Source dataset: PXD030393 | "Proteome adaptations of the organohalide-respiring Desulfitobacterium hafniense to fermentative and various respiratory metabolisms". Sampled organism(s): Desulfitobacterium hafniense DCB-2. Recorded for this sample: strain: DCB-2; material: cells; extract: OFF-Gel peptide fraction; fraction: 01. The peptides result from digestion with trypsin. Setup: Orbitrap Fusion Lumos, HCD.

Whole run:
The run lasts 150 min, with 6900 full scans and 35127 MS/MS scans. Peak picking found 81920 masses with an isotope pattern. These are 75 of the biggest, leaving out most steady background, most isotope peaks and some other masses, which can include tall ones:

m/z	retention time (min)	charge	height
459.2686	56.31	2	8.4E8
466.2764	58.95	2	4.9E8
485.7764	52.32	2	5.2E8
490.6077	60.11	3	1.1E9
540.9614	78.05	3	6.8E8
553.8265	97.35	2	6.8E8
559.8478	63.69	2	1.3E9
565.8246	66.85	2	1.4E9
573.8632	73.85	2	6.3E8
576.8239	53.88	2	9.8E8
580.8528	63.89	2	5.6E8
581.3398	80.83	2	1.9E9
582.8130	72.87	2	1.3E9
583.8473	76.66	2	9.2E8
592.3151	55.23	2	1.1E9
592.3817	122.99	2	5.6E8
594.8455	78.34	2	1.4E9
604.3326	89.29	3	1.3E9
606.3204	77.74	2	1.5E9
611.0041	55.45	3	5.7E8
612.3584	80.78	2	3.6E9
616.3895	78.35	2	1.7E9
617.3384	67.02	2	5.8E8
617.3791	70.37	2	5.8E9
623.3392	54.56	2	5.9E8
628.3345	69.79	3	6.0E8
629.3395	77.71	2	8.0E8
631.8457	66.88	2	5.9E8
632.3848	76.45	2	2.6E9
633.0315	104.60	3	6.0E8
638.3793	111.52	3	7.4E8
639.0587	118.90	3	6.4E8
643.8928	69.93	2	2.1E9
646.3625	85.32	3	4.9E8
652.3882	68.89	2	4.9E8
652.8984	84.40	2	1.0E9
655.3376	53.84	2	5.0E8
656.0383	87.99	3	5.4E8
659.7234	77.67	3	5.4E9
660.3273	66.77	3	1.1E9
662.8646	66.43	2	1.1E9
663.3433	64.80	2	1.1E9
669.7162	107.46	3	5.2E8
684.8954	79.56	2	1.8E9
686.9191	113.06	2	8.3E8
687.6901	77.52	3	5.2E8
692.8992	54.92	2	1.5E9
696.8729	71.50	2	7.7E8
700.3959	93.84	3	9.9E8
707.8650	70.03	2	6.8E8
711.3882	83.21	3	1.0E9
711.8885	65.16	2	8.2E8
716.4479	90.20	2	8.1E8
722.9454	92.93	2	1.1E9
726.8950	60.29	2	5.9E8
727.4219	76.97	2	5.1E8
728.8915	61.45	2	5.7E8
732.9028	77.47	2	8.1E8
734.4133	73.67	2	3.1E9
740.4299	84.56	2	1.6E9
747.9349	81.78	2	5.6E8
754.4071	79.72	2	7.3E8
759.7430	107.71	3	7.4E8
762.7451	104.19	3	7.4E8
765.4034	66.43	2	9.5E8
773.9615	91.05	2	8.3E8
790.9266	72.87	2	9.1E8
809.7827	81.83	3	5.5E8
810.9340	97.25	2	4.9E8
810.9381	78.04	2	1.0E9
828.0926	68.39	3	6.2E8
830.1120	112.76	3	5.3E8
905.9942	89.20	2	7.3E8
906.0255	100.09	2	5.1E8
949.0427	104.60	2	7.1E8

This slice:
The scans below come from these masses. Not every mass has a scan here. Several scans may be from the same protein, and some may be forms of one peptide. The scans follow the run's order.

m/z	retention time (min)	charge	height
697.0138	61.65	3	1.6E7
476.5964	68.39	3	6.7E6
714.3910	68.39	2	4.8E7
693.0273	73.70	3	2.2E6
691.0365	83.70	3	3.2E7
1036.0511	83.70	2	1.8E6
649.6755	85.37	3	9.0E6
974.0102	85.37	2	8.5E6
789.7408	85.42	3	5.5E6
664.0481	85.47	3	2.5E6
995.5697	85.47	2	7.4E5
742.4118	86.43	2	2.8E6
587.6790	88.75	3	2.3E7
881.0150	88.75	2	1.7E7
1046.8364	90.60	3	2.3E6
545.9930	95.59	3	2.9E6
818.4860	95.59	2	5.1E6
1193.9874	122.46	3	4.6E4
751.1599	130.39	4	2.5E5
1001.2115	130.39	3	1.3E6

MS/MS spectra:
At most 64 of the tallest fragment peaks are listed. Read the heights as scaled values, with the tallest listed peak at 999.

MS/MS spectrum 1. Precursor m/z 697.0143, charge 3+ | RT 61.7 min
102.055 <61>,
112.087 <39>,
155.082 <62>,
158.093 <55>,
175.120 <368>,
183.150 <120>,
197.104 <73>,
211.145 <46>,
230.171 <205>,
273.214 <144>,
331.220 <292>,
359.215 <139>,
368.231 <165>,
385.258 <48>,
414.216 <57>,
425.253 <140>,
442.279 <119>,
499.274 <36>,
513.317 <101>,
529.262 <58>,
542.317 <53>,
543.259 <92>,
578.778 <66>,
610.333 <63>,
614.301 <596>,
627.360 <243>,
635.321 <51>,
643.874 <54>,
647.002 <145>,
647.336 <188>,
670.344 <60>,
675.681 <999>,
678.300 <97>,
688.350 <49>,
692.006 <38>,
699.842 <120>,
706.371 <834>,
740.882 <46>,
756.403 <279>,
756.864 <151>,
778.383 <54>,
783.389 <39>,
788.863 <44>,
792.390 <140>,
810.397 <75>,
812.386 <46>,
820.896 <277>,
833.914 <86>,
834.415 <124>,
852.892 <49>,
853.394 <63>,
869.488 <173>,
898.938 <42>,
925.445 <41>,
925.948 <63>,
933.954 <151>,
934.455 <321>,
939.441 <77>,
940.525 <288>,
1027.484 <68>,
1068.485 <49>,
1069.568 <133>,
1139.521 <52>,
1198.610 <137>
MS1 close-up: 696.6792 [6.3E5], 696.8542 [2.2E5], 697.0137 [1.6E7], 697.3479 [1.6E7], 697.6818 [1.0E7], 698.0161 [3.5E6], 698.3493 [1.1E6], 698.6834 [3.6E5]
Fragment matches: 175.120 -> y1 +R, 385.258 -> y3 +PI, 442.279 -> y4 +G, 513.317 -> y5 +A, 627.360 -> y6 +N, 756.403 -> y7 +E, 869.488 -> y8 +I, 940.525 -> y9 +A, 1069.568 -> y10 +E, 1198.610 -> y11 +E, 706.371 -> y13^2+ +GR, 792.390 -> y15^2+ +GD, 359.215 -> b1 +[TMT6plex]-E, 678.300 -> b4 +M[Oxidation]GD, 788.863 -> b12^2+, 852.892 -> b14^2+ +AG, 158.093 -> y1-NH3, 368.231 -> y3-NH3, 425.253 -> y4-NH3, 610.333 -> y6-NH3, 783.389 -> y15-H2O^2+, 499.274 -> b3-CH4SO, 614.301 -> b4-CH4SO, 331.220 -> a1, 675.681 -> precursor-CH4SO^3+, 155.082 -> int(GP), 183.150 -> int(PI-CO), 211.145 -> int(PI), 102.055 -> immonium E, 112.087 -> immonium R-NH3, 230.171 -> whole tag, 853.394 -> b14^2+ iso1
Best candidate: [TMT6plex]-EM[Oxidation]GDGREEAIENAGPIR [0.99]
Source protein: Acriflavin resistance protein (Dhaf_4520, B8FWM3)

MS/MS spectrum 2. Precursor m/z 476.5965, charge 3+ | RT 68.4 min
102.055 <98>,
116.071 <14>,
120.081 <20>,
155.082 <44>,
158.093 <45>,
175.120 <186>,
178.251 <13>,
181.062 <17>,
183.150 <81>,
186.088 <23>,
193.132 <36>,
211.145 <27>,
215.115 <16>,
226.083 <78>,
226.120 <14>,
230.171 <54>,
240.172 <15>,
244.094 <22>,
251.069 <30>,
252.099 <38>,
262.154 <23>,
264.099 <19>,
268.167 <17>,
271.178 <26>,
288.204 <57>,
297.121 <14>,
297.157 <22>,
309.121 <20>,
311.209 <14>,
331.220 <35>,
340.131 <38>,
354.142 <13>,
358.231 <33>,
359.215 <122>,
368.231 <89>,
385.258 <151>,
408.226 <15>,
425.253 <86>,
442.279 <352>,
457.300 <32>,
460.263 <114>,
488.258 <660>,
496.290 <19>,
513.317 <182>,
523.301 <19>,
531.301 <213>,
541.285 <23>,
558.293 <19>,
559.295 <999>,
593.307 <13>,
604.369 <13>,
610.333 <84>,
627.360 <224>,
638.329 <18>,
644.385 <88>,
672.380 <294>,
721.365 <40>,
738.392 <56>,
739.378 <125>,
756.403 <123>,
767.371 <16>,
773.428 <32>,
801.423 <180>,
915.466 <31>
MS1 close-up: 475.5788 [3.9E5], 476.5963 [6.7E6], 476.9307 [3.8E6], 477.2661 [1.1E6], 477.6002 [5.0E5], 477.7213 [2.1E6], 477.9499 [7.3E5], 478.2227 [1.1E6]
Relative to scan 1, this peptide measures about 661.25 Da lighter. The peaks in common include scan 1's b1, y1, y3, y4, y5, y6 and y7.
Fragment matches: 175.120 -> y1 +R, 288.204 -> y2 +I, 385.258 -> y3 +P, 193.132 -> y3^2+, 442.279 -> y4 +G, 513.317 -> y5 +A, 627.360 -> y6 +N, 756.403 -> y7 +E, 359.215 -> b1 +[TMT6plex]-E, 488.258 -> b2 +E, 559.295 -> b3 +A, 672.380 -> b4 +I, 801.423 -> b5 +E, 915.466 -> b6 +N, 158.093 -> y1-NH3, 271.178 -> y2-NH3, 368.231 -> y3-NH3, 425.253 -> y4-NH3, 496.290 -> y5-NH3, 610.333 -> y6-NH3, 738.392 -> y7-H2O, 739.378 -> y7-NH3, 541.285 -> b3-H2O, 331.220 -> a1, 460.263 -> a2, 531.301 -> a3, 644.385 -> a4, 773.428 -> a5, 155.082 -> int(GP), 183.150 -> int(PI-CO), 186.088 -> int(NA), 211.145 -> int(PI), 226.083 -> int(EN-H2O), 226.120 -> int(AGP), 244.094 -> int(EN), 268.167 -> int(GPI), 102.055 -> immonium E, 230.171 -> whole tag
Best candidate: [TMT6plex]-EEAIENAGPIR [0.99]
Source protein: Acriflavin resistance protein (Dhaf_4520, B8FWM3)

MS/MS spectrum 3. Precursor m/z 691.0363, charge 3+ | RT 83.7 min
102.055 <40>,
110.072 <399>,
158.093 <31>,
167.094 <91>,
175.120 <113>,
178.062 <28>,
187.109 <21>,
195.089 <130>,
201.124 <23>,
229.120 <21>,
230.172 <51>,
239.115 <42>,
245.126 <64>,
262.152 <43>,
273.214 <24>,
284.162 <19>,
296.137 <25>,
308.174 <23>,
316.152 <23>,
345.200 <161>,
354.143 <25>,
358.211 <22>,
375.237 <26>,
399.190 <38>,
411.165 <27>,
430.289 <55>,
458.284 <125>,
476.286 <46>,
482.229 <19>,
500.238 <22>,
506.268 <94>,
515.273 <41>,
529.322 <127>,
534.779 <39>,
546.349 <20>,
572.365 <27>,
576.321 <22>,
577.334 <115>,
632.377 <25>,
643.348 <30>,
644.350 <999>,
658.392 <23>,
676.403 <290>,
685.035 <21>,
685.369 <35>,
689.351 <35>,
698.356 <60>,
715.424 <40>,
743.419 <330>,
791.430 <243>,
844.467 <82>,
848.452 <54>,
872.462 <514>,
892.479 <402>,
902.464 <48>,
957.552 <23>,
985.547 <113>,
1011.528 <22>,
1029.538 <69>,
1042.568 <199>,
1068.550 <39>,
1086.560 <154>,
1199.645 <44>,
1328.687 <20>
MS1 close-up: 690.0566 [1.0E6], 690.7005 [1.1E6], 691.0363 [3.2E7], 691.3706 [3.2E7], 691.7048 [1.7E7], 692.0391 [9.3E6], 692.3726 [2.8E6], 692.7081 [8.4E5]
Fragment matches: 175.120 -> y1 +R, 262.152 -> y2 +S, 375.237 -> y3 +I, 476.286 -> y4 +T, 577.334 -> y5 +T, 676.403 -> y6 +V, 791.430 -> y7 +D, 892.479 -> y8 +T, 1029.538 -> y9 +H, 515.273 -> y9^2+, 1086.560 -> y10 +G, 1199.645 -> y11 +L, 1328.687 -> y12 +E, 345.200 -> b1 +[TMT6plex]-D, 458.284 -> b2 +I, 529.322 -> b3 +A, 644.350 -> b4 +D, 743.419 -> b5 +V, 872.462 -> b6 +E, 985.547 -> b7 +L, 1042.568 -> b8 +G, 698.356 -> b11^2+ +HTD, 158.093 -> y1-NH3, 245.126 -> y2-NH3, 358.211 -> y3-NH3, 658.392 -> y6-H2O, 1011.528 -> y9-H2O, 506.268 -> y9-H2O^2+, 1068.550 -> y10-H2O, 534.779 -> y10-H2O^2+, 689.351 -> b11-H2O^2+, 430.289 -> a2, 715.424 -> a5, 844.467 -> a6, 957.552 -> a7, 685.035 -> precursor-H2O^3+, 685.369 -> precursor-NH3^3+, 167.094 -> int(GH-CO), 195.089 -> int(GH), 201.124 -> int(VT), 229.120 -> int(VE), 239.115 -> int(HT), 296.137 -> int(GHT), 308.174 -> int(LGH), 316.152 -> int(TDV), 354.143 -> int(HTD), 411.165 -> int(GHTD), 102.055 -> immonium E, 110.072 -> immonium H, 230.172 -> whole tag
Best candidate: [TMT6plex]-DIADVELGHTDVTTISR [0.99]
Source protein: Acriflavin resistance protein (Dhaf_4520, B8FWM3)

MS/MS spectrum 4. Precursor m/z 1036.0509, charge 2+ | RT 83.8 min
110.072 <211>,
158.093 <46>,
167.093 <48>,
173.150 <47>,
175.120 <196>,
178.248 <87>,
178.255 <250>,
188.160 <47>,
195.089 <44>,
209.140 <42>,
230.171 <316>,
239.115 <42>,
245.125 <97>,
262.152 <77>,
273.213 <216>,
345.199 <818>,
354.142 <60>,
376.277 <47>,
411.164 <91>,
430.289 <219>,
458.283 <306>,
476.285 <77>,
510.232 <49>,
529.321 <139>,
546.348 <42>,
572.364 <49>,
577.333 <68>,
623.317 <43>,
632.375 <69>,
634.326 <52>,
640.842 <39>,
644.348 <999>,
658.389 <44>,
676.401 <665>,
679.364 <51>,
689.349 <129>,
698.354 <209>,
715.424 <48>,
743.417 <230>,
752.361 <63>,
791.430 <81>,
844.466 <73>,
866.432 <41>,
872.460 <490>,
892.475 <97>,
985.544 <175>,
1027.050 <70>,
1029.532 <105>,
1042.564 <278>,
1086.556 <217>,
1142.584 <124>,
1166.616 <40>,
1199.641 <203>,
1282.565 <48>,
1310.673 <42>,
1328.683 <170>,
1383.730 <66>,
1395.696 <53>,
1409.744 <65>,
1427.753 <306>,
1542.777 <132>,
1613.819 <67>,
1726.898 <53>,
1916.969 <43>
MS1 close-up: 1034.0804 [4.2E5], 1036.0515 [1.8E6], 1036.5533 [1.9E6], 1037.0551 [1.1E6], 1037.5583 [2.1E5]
Same neutral mass as scan 3, in a different charge state and at about the same time. Shared peaks include that scan's y5, y6, y7, y8, y9, y10, y11 and y12.
Fragment matches: 175.120 -> y1 +R, 262.152 -> y2 +S, 476.285 -> y4 +TI, 577.333 -> y5 +T, 676.401 -> y6 +V, 791.430 -> y7 +D, 892.475 -> y8 +T, 1029.532 -> y9 +H, 1086.556 -> y10 +G, 1199.641 -> y11 +L, 1328.683 -> y12 +E, 1427.753 -> y13 +V, 1542.777 -> y14 +D, 1613.819 -> y15 +A, 1726.898 -> y16 +I, 345.199 -> b1 +[TMT6plex]-D, 458.283 -> b2 +I, 529.321 -> b3 +A, 644.348 -> b4 +D, 743.417 -> b5 +V, 872.460 -> b6 +E, 985.544 -> b7 +L, 1042.564 -> b8 +G, 640.842 -> b10^2+ +HT, 1395.696 -> b11 +D, 698.354 -> b11^2+, 158.093 -> y1-NH3, 245.125 -> y2-NH3, 658.389 -> y6-H2O, 1310.673 -> y12-H2O, 1409.744 -> y13-H2O, 689.349 -> b11-H2O^2+, 430.289 -> a2, 715.424 -> a5, 844.466 -> a6, 1027.050 -> precursor-H2O^2+, 167.093 -> int(GH-CO), 195.089 -> int(GH), 239.115 -> int(HT), 354.142 -> int(HTD), 411.164 -> int(GHTD), 110.072 -> immonium H, 230.171 -> whole tag
Best candidate: [TMT6plex]-DIADVELGHTDVTTISR [0.99]
Source protein: Acriflavin resistance protein (Dhaf_4520, B8FWM3)

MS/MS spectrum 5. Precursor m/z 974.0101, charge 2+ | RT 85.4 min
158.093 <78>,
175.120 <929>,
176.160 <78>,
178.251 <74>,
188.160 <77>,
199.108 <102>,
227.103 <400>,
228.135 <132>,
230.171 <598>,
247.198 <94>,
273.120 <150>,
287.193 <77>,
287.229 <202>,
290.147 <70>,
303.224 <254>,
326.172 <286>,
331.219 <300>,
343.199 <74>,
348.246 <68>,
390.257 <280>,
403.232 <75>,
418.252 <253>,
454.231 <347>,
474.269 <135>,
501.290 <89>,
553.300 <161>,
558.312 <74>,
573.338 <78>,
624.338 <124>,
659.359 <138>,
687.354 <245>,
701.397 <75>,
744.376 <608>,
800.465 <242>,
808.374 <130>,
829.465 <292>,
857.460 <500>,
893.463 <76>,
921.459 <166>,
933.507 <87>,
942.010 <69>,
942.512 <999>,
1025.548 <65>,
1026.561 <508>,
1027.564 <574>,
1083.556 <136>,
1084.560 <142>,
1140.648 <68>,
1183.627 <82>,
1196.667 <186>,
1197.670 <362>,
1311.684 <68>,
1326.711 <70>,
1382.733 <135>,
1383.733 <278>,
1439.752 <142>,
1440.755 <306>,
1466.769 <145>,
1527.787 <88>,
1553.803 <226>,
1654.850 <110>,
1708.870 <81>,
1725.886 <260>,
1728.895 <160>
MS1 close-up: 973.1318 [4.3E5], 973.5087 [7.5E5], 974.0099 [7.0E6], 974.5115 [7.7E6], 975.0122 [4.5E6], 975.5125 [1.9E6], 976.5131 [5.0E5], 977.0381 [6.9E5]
Fragment matches: 175.120 -> y1 +R, 290.147 -> y2 +D, 403.232 -> y3 +I, 474.269 -> y4 +A, 573.338 -> y5 +V, 701.397 -> y6 +Q, 800.465 -> y7 +V, 1026.561 -> y9 +PE, 1196.667 -> y11 +GI, 1382.733 -> y13 +GE, 331.219 -> b1 +[TMT6plex]-T, 418.252 -> b2 +S, 808.374 -> b6, 921.459 -> b7 +I, 158.093 -> y1-NH3, 273.120 -> y2-NH3, 501.290 -> b3-CH4SO, 558.312 -> b4-CH4SO, 687.354 -> b5-CH4SO, 744.376 -> b6-CH4SO, 857.460 -> b7-CH4SO, 1083.556 -> b9-CH4SO, 303.224 -> a1, 390.257 -> a2, 893.463 -> a7, 942.010 -> precursor-CH4SO^2+, 326.172 -> int(PEV), 454.231 -> int(PEVQ), 553.300 -> int(PEVQV), 624.338 -> int(PEVQVA), 230.171 -> whole tag, 1027.564 -> y9 iso1, 1084.560 -> b9-CH4SO iso1
Best candidate: [TMT6plex]-TSM[Oxidation]GEGIPEVQVAIDR [0.99]
Source protein: Acriflavin resistance protein (Dhaf_4520, B8FWM3)

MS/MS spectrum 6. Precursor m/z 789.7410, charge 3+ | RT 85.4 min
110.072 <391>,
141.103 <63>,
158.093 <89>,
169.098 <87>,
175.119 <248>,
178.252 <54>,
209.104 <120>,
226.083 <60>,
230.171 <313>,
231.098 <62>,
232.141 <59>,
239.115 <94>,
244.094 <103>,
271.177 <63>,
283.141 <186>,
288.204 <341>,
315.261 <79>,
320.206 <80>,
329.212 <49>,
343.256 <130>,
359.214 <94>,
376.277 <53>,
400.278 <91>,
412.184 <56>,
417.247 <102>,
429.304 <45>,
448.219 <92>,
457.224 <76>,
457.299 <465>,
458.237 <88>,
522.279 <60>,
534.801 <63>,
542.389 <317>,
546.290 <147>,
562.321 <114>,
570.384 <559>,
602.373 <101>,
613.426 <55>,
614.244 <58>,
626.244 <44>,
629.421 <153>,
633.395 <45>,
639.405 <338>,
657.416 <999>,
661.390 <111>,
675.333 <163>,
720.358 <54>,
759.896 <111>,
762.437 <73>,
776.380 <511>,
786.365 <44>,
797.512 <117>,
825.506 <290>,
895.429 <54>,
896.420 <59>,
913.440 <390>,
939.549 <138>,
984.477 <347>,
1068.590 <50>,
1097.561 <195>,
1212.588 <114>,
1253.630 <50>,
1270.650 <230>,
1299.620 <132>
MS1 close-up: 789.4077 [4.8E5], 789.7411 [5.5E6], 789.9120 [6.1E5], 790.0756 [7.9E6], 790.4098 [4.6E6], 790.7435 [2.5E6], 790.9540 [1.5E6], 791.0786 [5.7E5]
Fragment matches: 175.119 -> y1 +R, 288.204 -> y2 +L, 417.247 -> y3 +E, 546.290 -> y4 +E, 675.333 -> y5 +E, 776.380 -> y6 +T, 913.440 -> y7 +H, 457.224 -> y7^2+, 984.477 -> y8 +A, 1097.561 -> y9 +L, 1212.588 -> y10 +D, 1299.620 -> y11 +S, 343.256 -> b1 +[TMT6plex]-L, 400.278 -> b2 +G, 457.299 -> b3 +G, 570.384 -> b4 +I, 657.416 -> b5 +S, 825.506 -> b7 +PA, 939.549 -> b8 +N, 1068.590 -> b9 +E, 1270.650 -> b11 +SD, 158.093 -> y1-NH3, 271.177 -> y2-NH3, 895.429 -> y7-H2O, 896.420 -> y7-NH3, 448.219 -> y7-H2O^2+, 639.405 -> b5-H2O, 1253.630 -> b11-NH3, 315.261 -> a1, 429.304 -> a3, 542.389 -> a4, 629.421 -> a5, 797.512 -> a7, 141.103 -> int(PA-CO), 169.098 -> int(PA), 209.104 -> int(AH), 226.083 -> int(NE-H2O), 231.098 -> int(TE), 239.115 -> int(HT), 244.094 -> int(NE), 283.141 -> int(PAN), 412.184 -> int(PANE), 614.244 -> int(PANESD), 110.072 -> immonium H, 230.171 -> whole tag
Best candidate: [TMT6plex]-LGGISPANESDLAHTEEELR [0.99]
Source protein: Uncharacterized protein (Dhaf_3277, B8G2E5)

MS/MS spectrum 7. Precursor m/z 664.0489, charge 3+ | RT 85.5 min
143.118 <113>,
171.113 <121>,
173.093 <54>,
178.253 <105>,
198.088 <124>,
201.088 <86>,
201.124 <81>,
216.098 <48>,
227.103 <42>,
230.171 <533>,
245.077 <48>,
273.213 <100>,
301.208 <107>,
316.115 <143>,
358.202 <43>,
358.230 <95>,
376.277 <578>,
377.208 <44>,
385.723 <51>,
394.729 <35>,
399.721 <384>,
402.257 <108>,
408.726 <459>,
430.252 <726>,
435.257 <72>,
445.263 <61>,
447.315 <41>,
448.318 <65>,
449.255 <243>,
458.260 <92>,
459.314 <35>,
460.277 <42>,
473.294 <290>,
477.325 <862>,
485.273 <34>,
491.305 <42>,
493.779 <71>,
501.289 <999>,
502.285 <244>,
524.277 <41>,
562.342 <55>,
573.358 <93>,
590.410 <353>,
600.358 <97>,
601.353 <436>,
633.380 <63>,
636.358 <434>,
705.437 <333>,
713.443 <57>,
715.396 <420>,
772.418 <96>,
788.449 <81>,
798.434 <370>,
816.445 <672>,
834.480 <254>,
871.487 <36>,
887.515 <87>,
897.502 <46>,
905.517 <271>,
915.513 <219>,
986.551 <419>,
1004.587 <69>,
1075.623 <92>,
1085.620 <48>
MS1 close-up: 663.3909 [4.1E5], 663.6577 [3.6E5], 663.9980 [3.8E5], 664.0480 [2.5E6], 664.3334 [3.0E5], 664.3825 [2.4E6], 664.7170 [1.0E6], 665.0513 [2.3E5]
Fragment matches: 376.277 -> y1 +K[TMT6plex], 477.325 -> y2 +T, 590.410 -> y3 +I, 705.437 -> y4 +D, 834.480 -> y5 +E, 905.517 -> y6 +A, 1004.587 -> y7 +V, 1075.623 -> y8 +A, 358.230 -> b1 +[TMT6plex]-Q, 445.263 -> b2 +S, 502.285 -> b3 +G, 601.353 -> b4 +V, 715.396 -> b5 +N, 816.445 -> b6 +T, 915.513 -> b7 +V, 986.551 -> b8 +A, 1085.620 -> b9 +V, 459.314 -> y2-H2O, 887.515 -> y6-H2O, 798.434 -> b6-H2O, 897.502 -> b7-H2O, 573.358 -> a4, 788.449 -> a6, 143.118 -> int(VA-CO), 171.113 -> int(VA), 173.093 -> int(AE-CO), 198.088 -> int(NT-H2O), 201.088 -> int(AE), 201.124 -> int(TV), 216.098 -> int(NT), 245.077 -> int(ED), 316.115 -> int(AED), 230.171 -> whole tag
Best candidate: [TMT6plex]-QSGVNTVAVAEDITK[TMT6plex] [0.99]
Source protein: Acriflavin resistance protein (Dhaf_4520, B8FWM3)

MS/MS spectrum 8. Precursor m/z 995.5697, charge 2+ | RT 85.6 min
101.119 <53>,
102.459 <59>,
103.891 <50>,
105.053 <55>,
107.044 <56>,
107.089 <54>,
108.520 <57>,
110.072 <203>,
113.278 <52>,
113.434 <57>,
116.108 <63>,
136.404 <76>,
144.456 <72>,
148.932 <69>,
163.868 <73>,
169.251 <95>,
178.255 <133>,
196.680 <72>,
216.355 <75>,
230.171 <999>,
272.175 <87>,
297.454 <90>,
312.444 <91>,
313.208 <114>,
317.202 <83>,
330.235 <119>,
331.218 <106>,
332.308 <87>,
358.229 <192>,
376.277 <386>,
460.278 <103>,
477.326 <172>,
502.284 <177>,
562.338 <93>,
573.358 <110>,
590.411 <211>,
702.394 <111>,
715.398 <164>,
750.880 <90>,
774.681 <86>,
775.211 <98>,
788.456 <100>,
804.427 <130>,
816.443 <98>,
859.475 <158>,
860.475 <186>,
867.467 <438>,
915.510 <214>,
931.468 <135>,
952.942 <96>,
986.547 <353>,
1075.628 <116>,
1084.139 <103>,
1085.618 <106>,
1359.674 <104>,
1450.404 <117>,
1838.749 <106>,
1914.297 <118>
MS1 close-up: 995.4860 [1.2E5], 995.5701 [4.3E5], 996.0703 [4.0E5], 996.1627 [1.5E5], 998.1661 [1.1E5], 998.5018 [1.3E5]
Same neutral mass as scan 7, in a different charge state and at about the same time. Shared peaks include scan 7's b6, b7, b8, b9, y1, y2, y3 and y8.
Fragment matches: 376.277 -> y1 +K[TMT6plex], 477.326 -> y2 +T, 590.411 -> y3 +I, 1075.628 -> y8, 358.229 -> b1 +[TMT6plex]-Q, 502.284 -> b3 +SG, 715.398 -> b5 +VN, 816.443 -> b6 +T, 915.510 -> b7 +V, 986.547 -> b8 +A, 1085.618 -> b9 +V, 330.235 -> a1, 230.171 -> whole tag
Best candidate: [TMT6plex]-QSGVNTVAVAEDITK[TMT6plex] [0.99]
Source protein: Acriflavin resistance protein (Dhaf_4520, B8FWM3)

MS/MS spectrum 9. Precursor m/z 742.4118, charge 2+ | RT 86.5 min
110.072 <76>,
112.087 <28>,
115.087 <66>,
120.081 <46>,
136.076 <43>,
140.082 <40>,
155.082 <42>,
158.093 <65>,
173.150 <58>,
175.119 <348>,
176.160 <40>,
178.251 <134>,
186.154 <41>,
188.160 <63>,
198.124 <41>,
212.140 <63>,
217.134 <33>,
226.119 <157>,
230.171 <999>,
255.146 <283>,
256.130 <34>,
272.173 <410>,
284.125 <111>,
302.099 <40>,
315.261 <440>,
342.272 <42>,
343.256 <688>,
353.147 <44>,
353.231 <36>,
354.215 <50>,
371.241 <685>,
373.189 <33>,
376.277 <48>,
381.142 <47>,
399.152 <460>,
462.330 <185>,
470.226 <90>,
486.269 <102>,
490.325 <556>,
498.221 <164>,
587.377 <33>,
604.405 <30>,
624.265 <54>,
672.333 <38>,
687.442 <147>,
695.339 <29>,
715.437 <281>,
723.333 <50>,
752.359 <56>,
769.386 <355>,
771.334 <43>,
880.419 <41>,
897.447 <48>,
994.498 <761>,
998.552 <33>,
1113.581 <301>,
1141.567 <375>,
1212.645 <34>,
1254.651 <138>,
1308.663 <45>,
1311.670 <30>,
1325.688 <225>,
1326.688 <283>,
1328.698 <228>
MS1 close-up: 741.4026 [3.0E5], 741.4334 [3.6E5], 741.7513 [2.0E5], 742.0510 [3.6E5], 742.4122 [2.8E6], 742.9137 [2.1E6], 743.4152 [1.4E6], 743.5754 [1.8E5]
Fragment matches: 175.119 -> y1 +R, 272.173 -> y2 +P, 371.241 -> y3 +V, 486.269 -> y4 +D, 672.333 -> y6 +GE, 769.386 -> y7 +P, 897.447 -> y8 +Q, 994.498 -> y9 +P, 1141.567 -> y10 +F, 343.256 -> b1 +[TMT6plex]-L, 490.325 -> b2 +F, 587.377 -> b3 +P, 715.437 -> b4 +Q, 998.552 -> b7 +PGE, 1113.581 -> b8 +D, 1212.645 -> b9 +V, 158.093 -> y1-NH3, 255.146 -> y2-NH3, 353.231 -> y3-H2O, 354.215 -> y3-NH3, 752.359 -> y7-NH3, 880.419 -> y8-NH3, 315.261 -> a1, 462.330 -> a2, 687.442 -> a4, 155.082 -> int(PG), 198.124 -> int(PQ-CO), 226.119 -> int(PQ), 284.125 -> int(PGE), 302.099 -> int(GED), 373.189 -> int(FPQ), 399.152 -> int(PGED), 498.221 -> int(PGEDV), 624.265 -> int(PQPGED), 112.087 -> immonium R-NH3, 120.081 -> immonium F, 230.171 -> whole tag
Best candidate: [TMT6plex]-LFPQPGEDVPR [0.99]
Source protein: Restriction modification system DNA specificity domain protein (Dhaf_3951, B8FSH6)

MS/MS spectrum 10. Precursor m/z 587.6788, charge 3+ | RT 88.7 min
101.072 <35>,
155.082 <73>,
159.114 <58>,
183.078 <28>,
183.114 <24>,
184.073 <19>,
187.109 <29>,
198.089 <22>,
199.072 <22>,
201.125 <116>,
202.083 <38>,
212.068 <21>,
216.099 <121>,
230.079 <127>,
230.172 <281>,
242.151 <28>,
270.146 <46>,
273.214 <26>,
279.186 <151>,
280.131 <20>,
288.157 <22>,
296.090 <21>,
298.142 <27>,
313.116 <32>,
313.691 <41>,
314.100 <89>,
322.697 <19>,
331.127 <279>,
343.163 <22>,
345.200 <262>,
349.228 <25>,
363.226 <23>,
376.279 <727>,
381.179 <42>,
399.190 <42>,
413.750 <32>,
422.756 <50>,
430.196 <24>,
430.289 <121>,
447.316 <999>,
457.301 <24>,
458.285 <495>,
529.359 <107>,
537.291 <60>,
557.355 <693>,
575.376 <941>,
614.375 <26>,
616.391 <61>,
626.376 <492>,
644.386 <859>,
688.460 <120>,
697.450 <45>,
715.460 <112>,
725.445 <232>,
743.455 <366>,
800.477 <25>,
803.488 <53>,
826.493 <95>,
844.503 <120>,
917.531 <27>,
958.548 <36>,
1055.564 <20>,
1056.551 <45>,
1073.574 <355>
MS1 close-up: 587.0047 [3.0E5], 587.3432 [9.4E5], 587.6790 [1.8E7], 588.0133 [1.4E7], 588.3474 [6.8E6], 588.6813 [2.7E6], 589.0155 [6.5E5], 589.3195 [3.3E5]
Fragment matches: 376.279 -> y1 +K[TMT6plex], 447.316 -> y2 +A, 575.376 -> y3 +Q, 688.460 -> y4 +I, 803.488 -> y5 +D, 917.531 -> y6 +N, 345.200 -> b1 +[TMT6plex]-D, 458.285 -> b2 +L, 557.355 -> b3 +V, 644.386 -> b4 +S, 743.455 -> b5 +V, 844.503 -> b6 +T, 958.548 -> b7 +N, 1073.574 -> b8 +D, 626.376 -> b4-H2O, 725.445 -> b5-H2O, 826.493 -> b6-H2O, 1055.564 -> b8-H2O, 1056.551 -> b8-NH3, 430.289 -> a2, 529.359 -> a3, 616.391 -> a4, 715.460 -> a5, 159.114 -> int(VS-CO), 183.114 -> int(VT-H2O), 187.109 -> int(VS), 198.089 -> int(TN-H2O), 201.125 -> int(VT), 202.083 -> int(ND-CO), 216.099 -> int(TN), 230.079 -> int(ND), 242.151 -> int(IQ), 270.146 -> int(SVT-H2O), 288.157 -> int(SVT), 313.116 -> int(TND-H2O), 331.127 -> int(TND), 343.163 -> int(NDI), 430.196 -> int(VTND), 101.072 -> immonium Q, 230.172 -> whole tag
Best candidate: [TMT6plex]-DLVSVTNDIQAK[TMT6plex] [0.99]
Source protein: Acriflavin resistance protein (Dhaf_4520, B8FWM3)

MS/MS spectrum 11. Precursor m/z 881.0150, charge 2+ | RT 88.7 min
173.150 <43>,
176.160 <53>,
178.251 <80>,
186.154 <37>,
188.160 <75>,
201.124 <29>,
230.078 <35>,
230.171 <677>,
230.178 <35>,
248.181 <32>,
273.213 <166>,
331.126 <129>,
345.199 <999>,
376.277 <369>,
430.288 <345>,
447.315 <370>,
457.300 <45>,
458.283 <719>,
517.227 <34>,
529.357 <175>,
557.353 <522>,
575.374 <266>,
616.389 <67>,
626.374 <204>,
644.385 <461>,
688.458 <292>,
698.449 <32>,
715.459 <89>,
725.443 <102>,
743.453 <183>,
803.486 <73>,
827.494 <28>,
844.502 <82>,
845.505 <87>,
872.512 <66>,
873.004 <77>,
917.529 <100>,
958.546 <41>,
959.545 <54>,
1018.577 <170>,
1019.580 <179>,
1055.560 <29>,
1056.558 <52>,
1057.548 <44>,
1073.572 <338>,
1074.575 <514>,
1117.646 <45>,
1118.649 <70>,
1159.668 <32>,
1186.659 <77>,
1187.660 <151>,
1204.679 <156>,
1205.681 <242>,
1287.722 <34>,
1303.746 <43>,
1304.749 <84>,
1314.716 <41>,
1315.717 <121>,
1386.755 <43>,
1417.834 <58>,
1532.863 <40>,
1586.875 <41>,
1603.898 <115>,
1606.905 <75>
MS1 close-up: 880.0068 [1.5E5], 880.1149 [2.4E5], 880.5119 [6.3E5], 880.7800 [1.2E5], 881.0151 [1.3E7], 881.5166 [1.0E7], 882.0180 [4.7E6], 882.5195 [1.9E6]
The same neutral mass as scan 10, at another charge and at about the same time. The peaks in common include that scan's b7, b8, y1, y2, y3, y4, y5 and y6.
Fragment matches: 376.277 -> y1 +K[TMT6plex], 447.315 -> y2 +A, 575.374 -> y3 +Q, 688.458 -> y4 +I, 803.486 -> y5 +D, 917.529 -> y6 +N, 1018.577 -> y7 +T, 1117.646 -> y8 +V, 1204.679 -> y9 +S, 1303.746 -> y10 +V, 345.199 -> b1 +[TMT6plex]-D, 458.283 -> b2 +L, 557.353 -> b3 +V, 644.385 -> b4 +S, 743.453 -> b5 +V, 844.502 -> b6 +T, 958.546 -> b7 +N, 1073.572 -> b8 +D, 1186.659 -> b9 +I, 1314.716 -> b10 +Q, 1187.660 -> y9-NH3, 626.374 -> b4-H2O, 725.443 -> b5-H2O, 1055.560 -> b8-H2O, 430.288 -> a2, 529.357 -> a3, 616.389 -> a4, 715.459 -> a5, 201.124 -> int(VT), 230.078 -> int(ND), 331.126 -> int(TND), 230.171 -> whole tag, 845.505 -> b6 iso1, 1019.580 -> y7 iso1
Best candidate: [TMT6plex]-DLVSVTNDIQAK[TMT6plex] [0.99]
Source protein: Acriflavin resistance protein (Dhaf_4520, B8FWM3)

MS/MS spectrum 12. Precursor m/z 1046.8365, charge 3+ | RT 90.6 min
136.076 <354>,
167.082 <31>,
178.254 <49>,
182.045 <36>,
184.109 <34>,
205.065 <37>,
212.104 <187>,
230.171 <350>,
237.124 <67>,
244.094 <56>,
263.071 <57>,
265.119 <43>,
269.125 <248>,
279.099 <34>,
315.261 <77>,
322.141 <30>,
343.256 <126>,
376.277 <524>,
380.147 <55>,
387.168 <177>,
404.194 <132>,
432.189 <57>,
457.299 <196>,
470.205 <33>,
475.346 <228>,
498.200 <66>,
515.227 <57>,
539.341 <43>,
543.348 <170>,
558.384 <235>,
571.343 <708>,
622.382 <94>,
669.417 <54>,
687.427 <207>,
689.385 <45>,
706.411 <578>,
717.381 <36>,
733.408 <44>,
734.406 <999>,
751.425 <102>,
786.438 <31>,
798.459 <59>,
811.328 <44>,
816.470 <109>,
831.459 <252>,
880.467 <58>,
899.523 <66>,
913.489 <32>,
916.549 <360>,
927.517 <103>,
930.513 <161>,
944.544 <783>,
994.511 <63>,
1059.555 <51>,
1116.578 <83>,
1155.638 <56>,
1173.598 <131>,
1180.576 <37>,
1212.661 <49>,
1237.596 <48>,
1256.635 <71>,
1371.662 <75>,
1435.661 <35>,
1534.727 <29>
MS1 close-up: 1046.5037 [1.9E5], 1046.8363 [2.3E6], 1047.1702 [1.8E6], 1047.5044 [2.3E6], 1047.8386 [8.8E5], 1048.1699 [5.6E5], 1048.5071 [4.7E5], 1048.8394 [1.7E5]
Fragment matches: 376.277 -> y1 +K[TMT6plex], 475.346 -> y2 +V, 622.382 -> y3 +M[Oxidation], 751.425 -> y4 +E, 880.467 -> y5 +E, 994.511 -> y6 +N, 1180.576 -> y8 +GE, 1237.596 -> y9 +G, 343.256 -> b1 +[TMT6plex]-L, 457.299 -> b2 +N, 571.343 -> b3 +N, 734.406 -> b4 +Y, 831.459 -> b5 +P, 944.544 -> b6 +L, 1155.638 -> b8 +PN, 1212.661 -> b9 +G, 558.384 -> y3-CH4SO, 687.427 -> y4-CH4SO, 733.408 -> y4-H2O, 816.470 -> y5-CH4SO, 930.513 -> y6-CH4SO, 1059.555 -> y7-CH4SO, 1116.578 -> y8-CH4SO, 1173.598 -> y9-CH4SO, 1435.661 -> y11-CH4SO, 717.381 -> b4-NH3, 927.517 -> b6-NH3, 315.261 -> a1, 543.348 -> a3, 706.411 -> a4, 916.549 -> a6, 184.109 -> int(PN-CO), 205.065 -> int(M[Oxidation]G), 212.104 -> int(PN), 237.124 -> int(YT-CO), 244.094 -> int(EN), 263.071 -> int(DM[Oxidation]), 265.119 -> int(YT), 269.125 -> int(PNG), 279.099 -> int(YD), 322.141 -> int(GYT), 380.147 -> int(TYD), 432.189 -> int(PNGY), 136.076 -> immonium Y, 230.171 -> whole tag
Best candidate: [TMT6plex]-LNNYPLPNGYTYDM[Oxidation]GGENEEM[Oxidation]VK[TMT6plex] [0.99]
Source protein: Acriflavin resistance protein (Dhaf_4520, B8FWM3)

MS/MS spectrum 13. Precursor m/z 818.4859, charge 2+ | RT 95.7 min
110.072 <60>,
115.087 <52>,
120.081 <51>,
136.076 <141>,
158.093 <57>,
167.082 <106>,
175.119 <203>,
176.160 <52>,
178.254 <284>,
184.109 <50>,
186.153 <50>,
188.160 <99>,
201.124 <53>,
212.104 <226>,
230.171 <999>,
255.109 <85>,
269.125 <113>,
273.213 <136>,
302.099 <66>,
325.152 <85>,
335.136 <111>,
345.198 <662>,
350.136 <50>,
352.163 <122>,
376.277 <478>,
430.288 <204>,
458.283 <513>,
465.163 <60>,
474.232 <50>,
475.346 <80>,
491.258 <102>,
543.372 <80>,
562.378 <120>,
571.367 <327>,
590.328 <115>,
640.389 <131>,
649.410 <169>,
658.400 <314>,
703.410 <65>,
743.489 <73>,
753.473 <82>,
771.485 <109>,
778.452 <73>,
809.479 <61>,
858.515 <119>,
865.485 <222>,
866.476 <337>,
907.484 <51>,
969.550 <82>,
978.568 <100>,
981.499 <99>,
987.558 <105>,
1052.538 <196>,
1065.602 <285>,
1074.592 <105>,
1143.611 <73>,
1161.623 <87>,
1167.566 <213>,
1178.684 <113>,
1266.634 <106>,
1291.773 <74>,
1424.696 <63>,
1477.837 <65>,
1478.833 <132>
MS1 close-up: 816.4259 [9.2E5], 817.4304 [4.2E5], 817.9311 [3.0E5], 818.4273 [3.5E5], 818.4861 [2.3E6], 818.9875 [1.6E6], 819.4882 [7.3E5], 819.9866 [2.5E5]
Fragment matches: 376.277 -> y1 +K[TMT6plex], 475.346 -> y2 +V, 562.378 -> y3 +S, 649.410 -> y4 +S, 778.452 -> y5 +E, 865.485 -> y6 +S, 978.568 -> y7 +L, 1065.602 -> y8 +S, 1178.684 -> y9 +L, 1291.773 -> y10 +L, 345.198 -> b1 +[TMT6plex]-D, 458.283 -> b2 +L, 571.367 -> b3 +L, 658.400 -> b4 +S, 771.485 -> b5 +L, 858.515 -> b6 +S, 987.558 -> b7 +E, 1074.592 -> b8 +S, 1161.623 -> b9 +S, 640.389 -> b4-H2O, 753.473 -> b5-H2O, 969.550 -> b7-H2O, 1143.611 -> b9-H2O, 430.288 -> a2, 543.372 -> a3, 743.489 -> a5, 809.479 -> precursor-H2O^2+, 201.124 -> int(LS), 230.171 -> whole tag
Best candidate: [TMT6plex]-DLLSLSESSVK[TMT6plex] [0.99]
Source protein: Uncharacterized protein (Dhaf_3277, B8G2E5)

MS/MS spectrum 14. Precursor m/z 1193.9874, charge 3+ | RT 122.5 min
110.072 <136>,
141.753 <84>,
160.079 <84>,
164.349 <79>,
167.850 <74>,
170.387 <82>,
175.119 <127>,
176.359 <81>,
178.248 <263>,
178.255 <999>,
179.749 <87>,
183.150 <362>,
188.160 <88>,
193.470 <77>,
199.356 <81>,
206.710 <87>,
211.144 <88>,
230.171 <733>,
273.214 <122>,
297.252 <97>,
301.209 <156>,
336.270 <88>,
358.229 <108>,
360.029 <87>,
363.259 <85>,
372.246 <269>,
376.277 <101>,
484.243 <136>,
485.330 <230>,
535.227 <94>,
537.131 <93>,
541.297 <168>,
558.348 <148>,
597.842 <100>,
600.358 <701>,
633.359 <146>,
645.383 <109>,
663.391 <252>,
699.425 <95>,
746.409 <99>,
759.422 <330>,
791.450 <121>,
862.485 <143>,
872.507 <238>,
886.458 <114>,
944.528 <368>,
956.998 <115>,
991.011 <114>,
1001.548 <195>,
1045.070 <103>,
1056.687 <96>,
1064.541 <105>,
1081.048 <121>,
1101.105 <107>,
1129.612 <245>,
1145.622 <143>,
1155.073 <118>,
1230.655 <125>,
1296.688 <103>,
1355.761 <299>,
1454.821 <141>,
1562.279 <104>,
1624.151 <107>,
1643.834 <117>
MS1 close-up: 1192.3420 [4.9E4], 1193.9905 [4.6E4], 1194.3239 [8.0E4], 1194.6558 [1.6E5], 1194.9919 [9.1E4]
Fragment matches: 175.119 -> y1 +R, 746.409 -> y6, 1145.622 -> y10, 1355.761 -> y12 +PL, 1454.821 -> y13 +V, 358.229 -> b1 +[TMT6plex]-Q, 558.348 -> b3 +SL, 645.383 -> b4 +S, 759.422 -> b5 +N, 872.507 -> b6 +L, 1001.548 -> b7 +E, 1129.612 -> b8 +Q, 1230.655 -> b9 +T, 484.243 -> int(PLGTD), 230.171 -> whole tag
Best candidate: [TMT6plex]-QSLSNLEQTPITTPLGTDVPLSQIAEVTIER [0.90]
Source protein: Acriflavin resistance protein (Dhaf_4520, B8FWM3)

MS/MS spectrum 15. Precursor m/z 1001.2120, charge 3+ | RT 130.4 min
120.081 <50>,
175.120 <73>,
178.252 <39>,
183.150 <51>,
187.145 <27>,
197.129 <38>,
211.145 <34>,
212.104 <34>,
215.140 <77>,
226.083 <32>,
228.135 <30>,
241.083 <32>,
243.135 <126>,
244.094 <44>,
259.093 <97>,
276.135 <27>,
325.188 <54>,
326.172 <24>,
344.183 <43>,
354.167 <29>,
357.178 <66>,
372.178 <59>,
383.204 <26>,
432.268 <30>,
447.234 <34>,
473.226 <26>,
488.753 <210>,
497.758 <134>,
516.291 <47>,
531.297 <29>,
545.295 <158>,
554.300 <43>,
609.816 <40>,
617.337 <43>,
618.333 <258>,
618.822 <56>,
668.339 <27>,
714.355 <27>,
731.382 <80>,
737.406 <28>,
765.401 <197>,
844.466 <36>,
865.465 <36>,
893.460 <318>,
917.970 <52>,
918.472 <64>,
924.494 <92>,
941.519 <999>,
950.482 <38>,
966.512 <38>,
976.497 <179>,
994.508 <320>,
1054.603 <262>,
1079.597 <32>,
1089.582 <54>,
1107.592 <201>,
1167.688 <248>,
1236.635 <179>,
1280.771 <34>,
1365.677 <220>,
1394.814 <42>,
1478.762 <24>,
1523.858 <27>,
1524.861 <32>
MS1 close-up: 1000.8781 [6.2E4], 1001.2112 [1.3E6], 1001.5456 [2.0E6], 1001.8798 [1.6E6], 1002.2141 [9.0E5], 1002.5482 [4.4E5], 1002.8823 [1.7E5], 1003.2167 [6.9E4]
Fragment matches: 175.120 -> y1 +R, 516.291 -> y5, 617.337 -> y6 +T, 731.382 -> y7 +N, 844.466 -> y8 +L, 941.519 -> y9 +P, 1054.603 -> y10 +I, 1167.688 -> y11 +L, 1280.771 -> y12 +L, 1394.814 -> y13 +N, 1523.858 -> y14 +E, 432.268 -> b2 +[TMT6plex]-TT, 618.333 -> b4 +GE, 765.401 -> b5 +F, 893.460 -> b6 +Q, 994.508 -> b7 +T, 1107.592 -> b8 +L, 1236.635 -> b9 +E, 1365.677 -> b10 +E, 1478.762 -> b11 +I, 714.355 -> y7-NH3, 924.494 -> y9-NH3, 976.497 -> b7-H2O, 1089.582 -> b8-H2O, 737.406 -> a5, 865.465 -> a6, 966.512 -> a7, 1079.597 -> a8, 183.150 -> int(IP-CO), 187.145 -> int(TL-CO), 197.129 -> int(TL-H2O), 211.145 -> int(IP), 215.140 -> int(TL), 226.083 -> int(EN-H2O), 228.135 -> int(NL), 241.083 -> int(EE-H2O), 243.135 -> int(LE), 244.094 -> int(EN), 259.093 -> int(EE), 276.135 -> int(FQ), 325.188 -> int(PLN), 326.172 -> int(TLE-H2O), 344.183 -> int(TLE), 354.167 -> int(LEE-H2O), 357.178 -> int(IEN), 372.178 -> int(LEE), 473.226 -> int(TLEE), 120.081 -> immonium F, 1524.861 -> y14 iso1
Best candidate: [TMT6plex]-TTGEFQTLEEIENLLIPLNTGGQVR [0.99]
Source protein: Acriflavin resistance protein (Dhaf_4520, B8FWM3)

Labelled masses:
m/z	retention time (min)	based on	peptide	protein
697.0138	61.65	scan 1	[TMT6plex]-EM[Oxidation]GDGREEAIENAGPIR	Acriflavin resistance protein (B8FWM3)
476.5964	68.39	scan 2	[TMT6plex]-EEAIENAGPIR	Acriflavin resistance protein (B8FWM3)
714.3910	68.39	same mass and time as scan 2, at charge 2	[TMT6plex]-EEAIENAGPIR	Acriflavin resistance protein (B8FWM3)
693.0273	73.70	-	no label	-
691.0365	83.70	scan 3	[TMT6plex]-DIADVELGHTDVTTISR	Acriflavin resistance protein (B8FWM3)
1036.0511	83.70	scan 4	[TMT6plex]-DIADVELGHTDVTTISR	Acriflavin resistance protein (B8FWM3)
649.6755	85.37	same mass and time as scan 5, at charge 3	[TMT6plex]-TSM[Oxidation]GEGIPEVQVAIDR	Acriflavin resistance protein (B8FWM3)
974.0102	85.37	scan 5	[TMT6plex]-TSM[Oxidation]GEGIPEVQVAIDR	Acriflavin resistance protein (B8FWM3)
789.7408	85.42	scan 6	[TMT6plex]-LGGISPANESDLAHTEEELR	Uncharacterized protein (B8G2E5)
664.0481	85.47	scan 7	[TMT6plex]-QSGVNTVAVAEDITK[TMT6plex]	Acriflavin resistance protein (B8FWM3)
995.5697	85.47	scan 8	[TMT6plex]-QSGVNTVAVAEDITK[TMT6plex]	Acriflavin resistance protein (B8FWM3)
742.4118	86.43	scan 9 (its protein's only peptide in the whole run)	[TMT6plex]-LFPQPGEDVPR	Restriction modification system DNA specificity domain protein (B8FSH6) (rests on one peptide)
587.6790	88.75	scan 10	[TMT6plex]-DLVSVTNDIQAK[TMT6plex]	Acriflavin resistance protein (B8FWM3)
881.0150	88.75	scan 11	[TMT6plex]-DLVSVTNDIQAK[TMT6plex]	Acriflavin resistance protein (B8FWM3)
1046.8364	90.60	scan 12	[TMT6plex]-LNNYPLPNGYTYDM[Oxidation]GGENEEM[Oxidation]VK[TMT6plex]	Acriflavin resistance protein (B8FWM3)
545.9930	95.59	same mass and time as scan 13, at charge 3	[TMT6plex]-DLLSLSESSVK[TMT6plex]	Uncharacterized protein (B8G2E5)
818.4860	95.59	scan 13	[TMT6plex]-DLLSLSESSVK[TMT6plex]	Uncharacterized protein (B8G2E5)
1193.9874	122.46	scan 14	[TMT6plex]-QSLSNLEQTPITTPLGTDVPLSQIAEVTIER	Acriflavin resistance protein (B8FWM3)
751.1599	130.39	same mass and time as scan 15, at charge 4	[TMT6plex]-TTGEFQTLEEIENLLIPLNTGGQVR	Acriflavin resistance protein (B8FWM3)
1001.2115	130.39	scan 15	[TMT6plex]-TTGEFQTLEEIENLLIPLNTGGQVR	Acriflavin resistance protein (B8FWM3)

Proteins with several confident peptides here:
- Scans 1, 2, 3, 4, 5, 7, 8, 10, 11, 12, 14 and 15: 9 peptides of Acriflavin resistance protein (Dhaf_4520, B8FWM3). These scans cover residues 230-254, 257-273, 287-301, 707-722, 770-800, 824-858 and 944-960 of its 1043 residues.
- Scans 6 and 13: 2 peptides of Uncharacterized protein (Dhaf_3277, B8G2E5). These scans cover residues 158-177 and 260-270 of its 437 residues.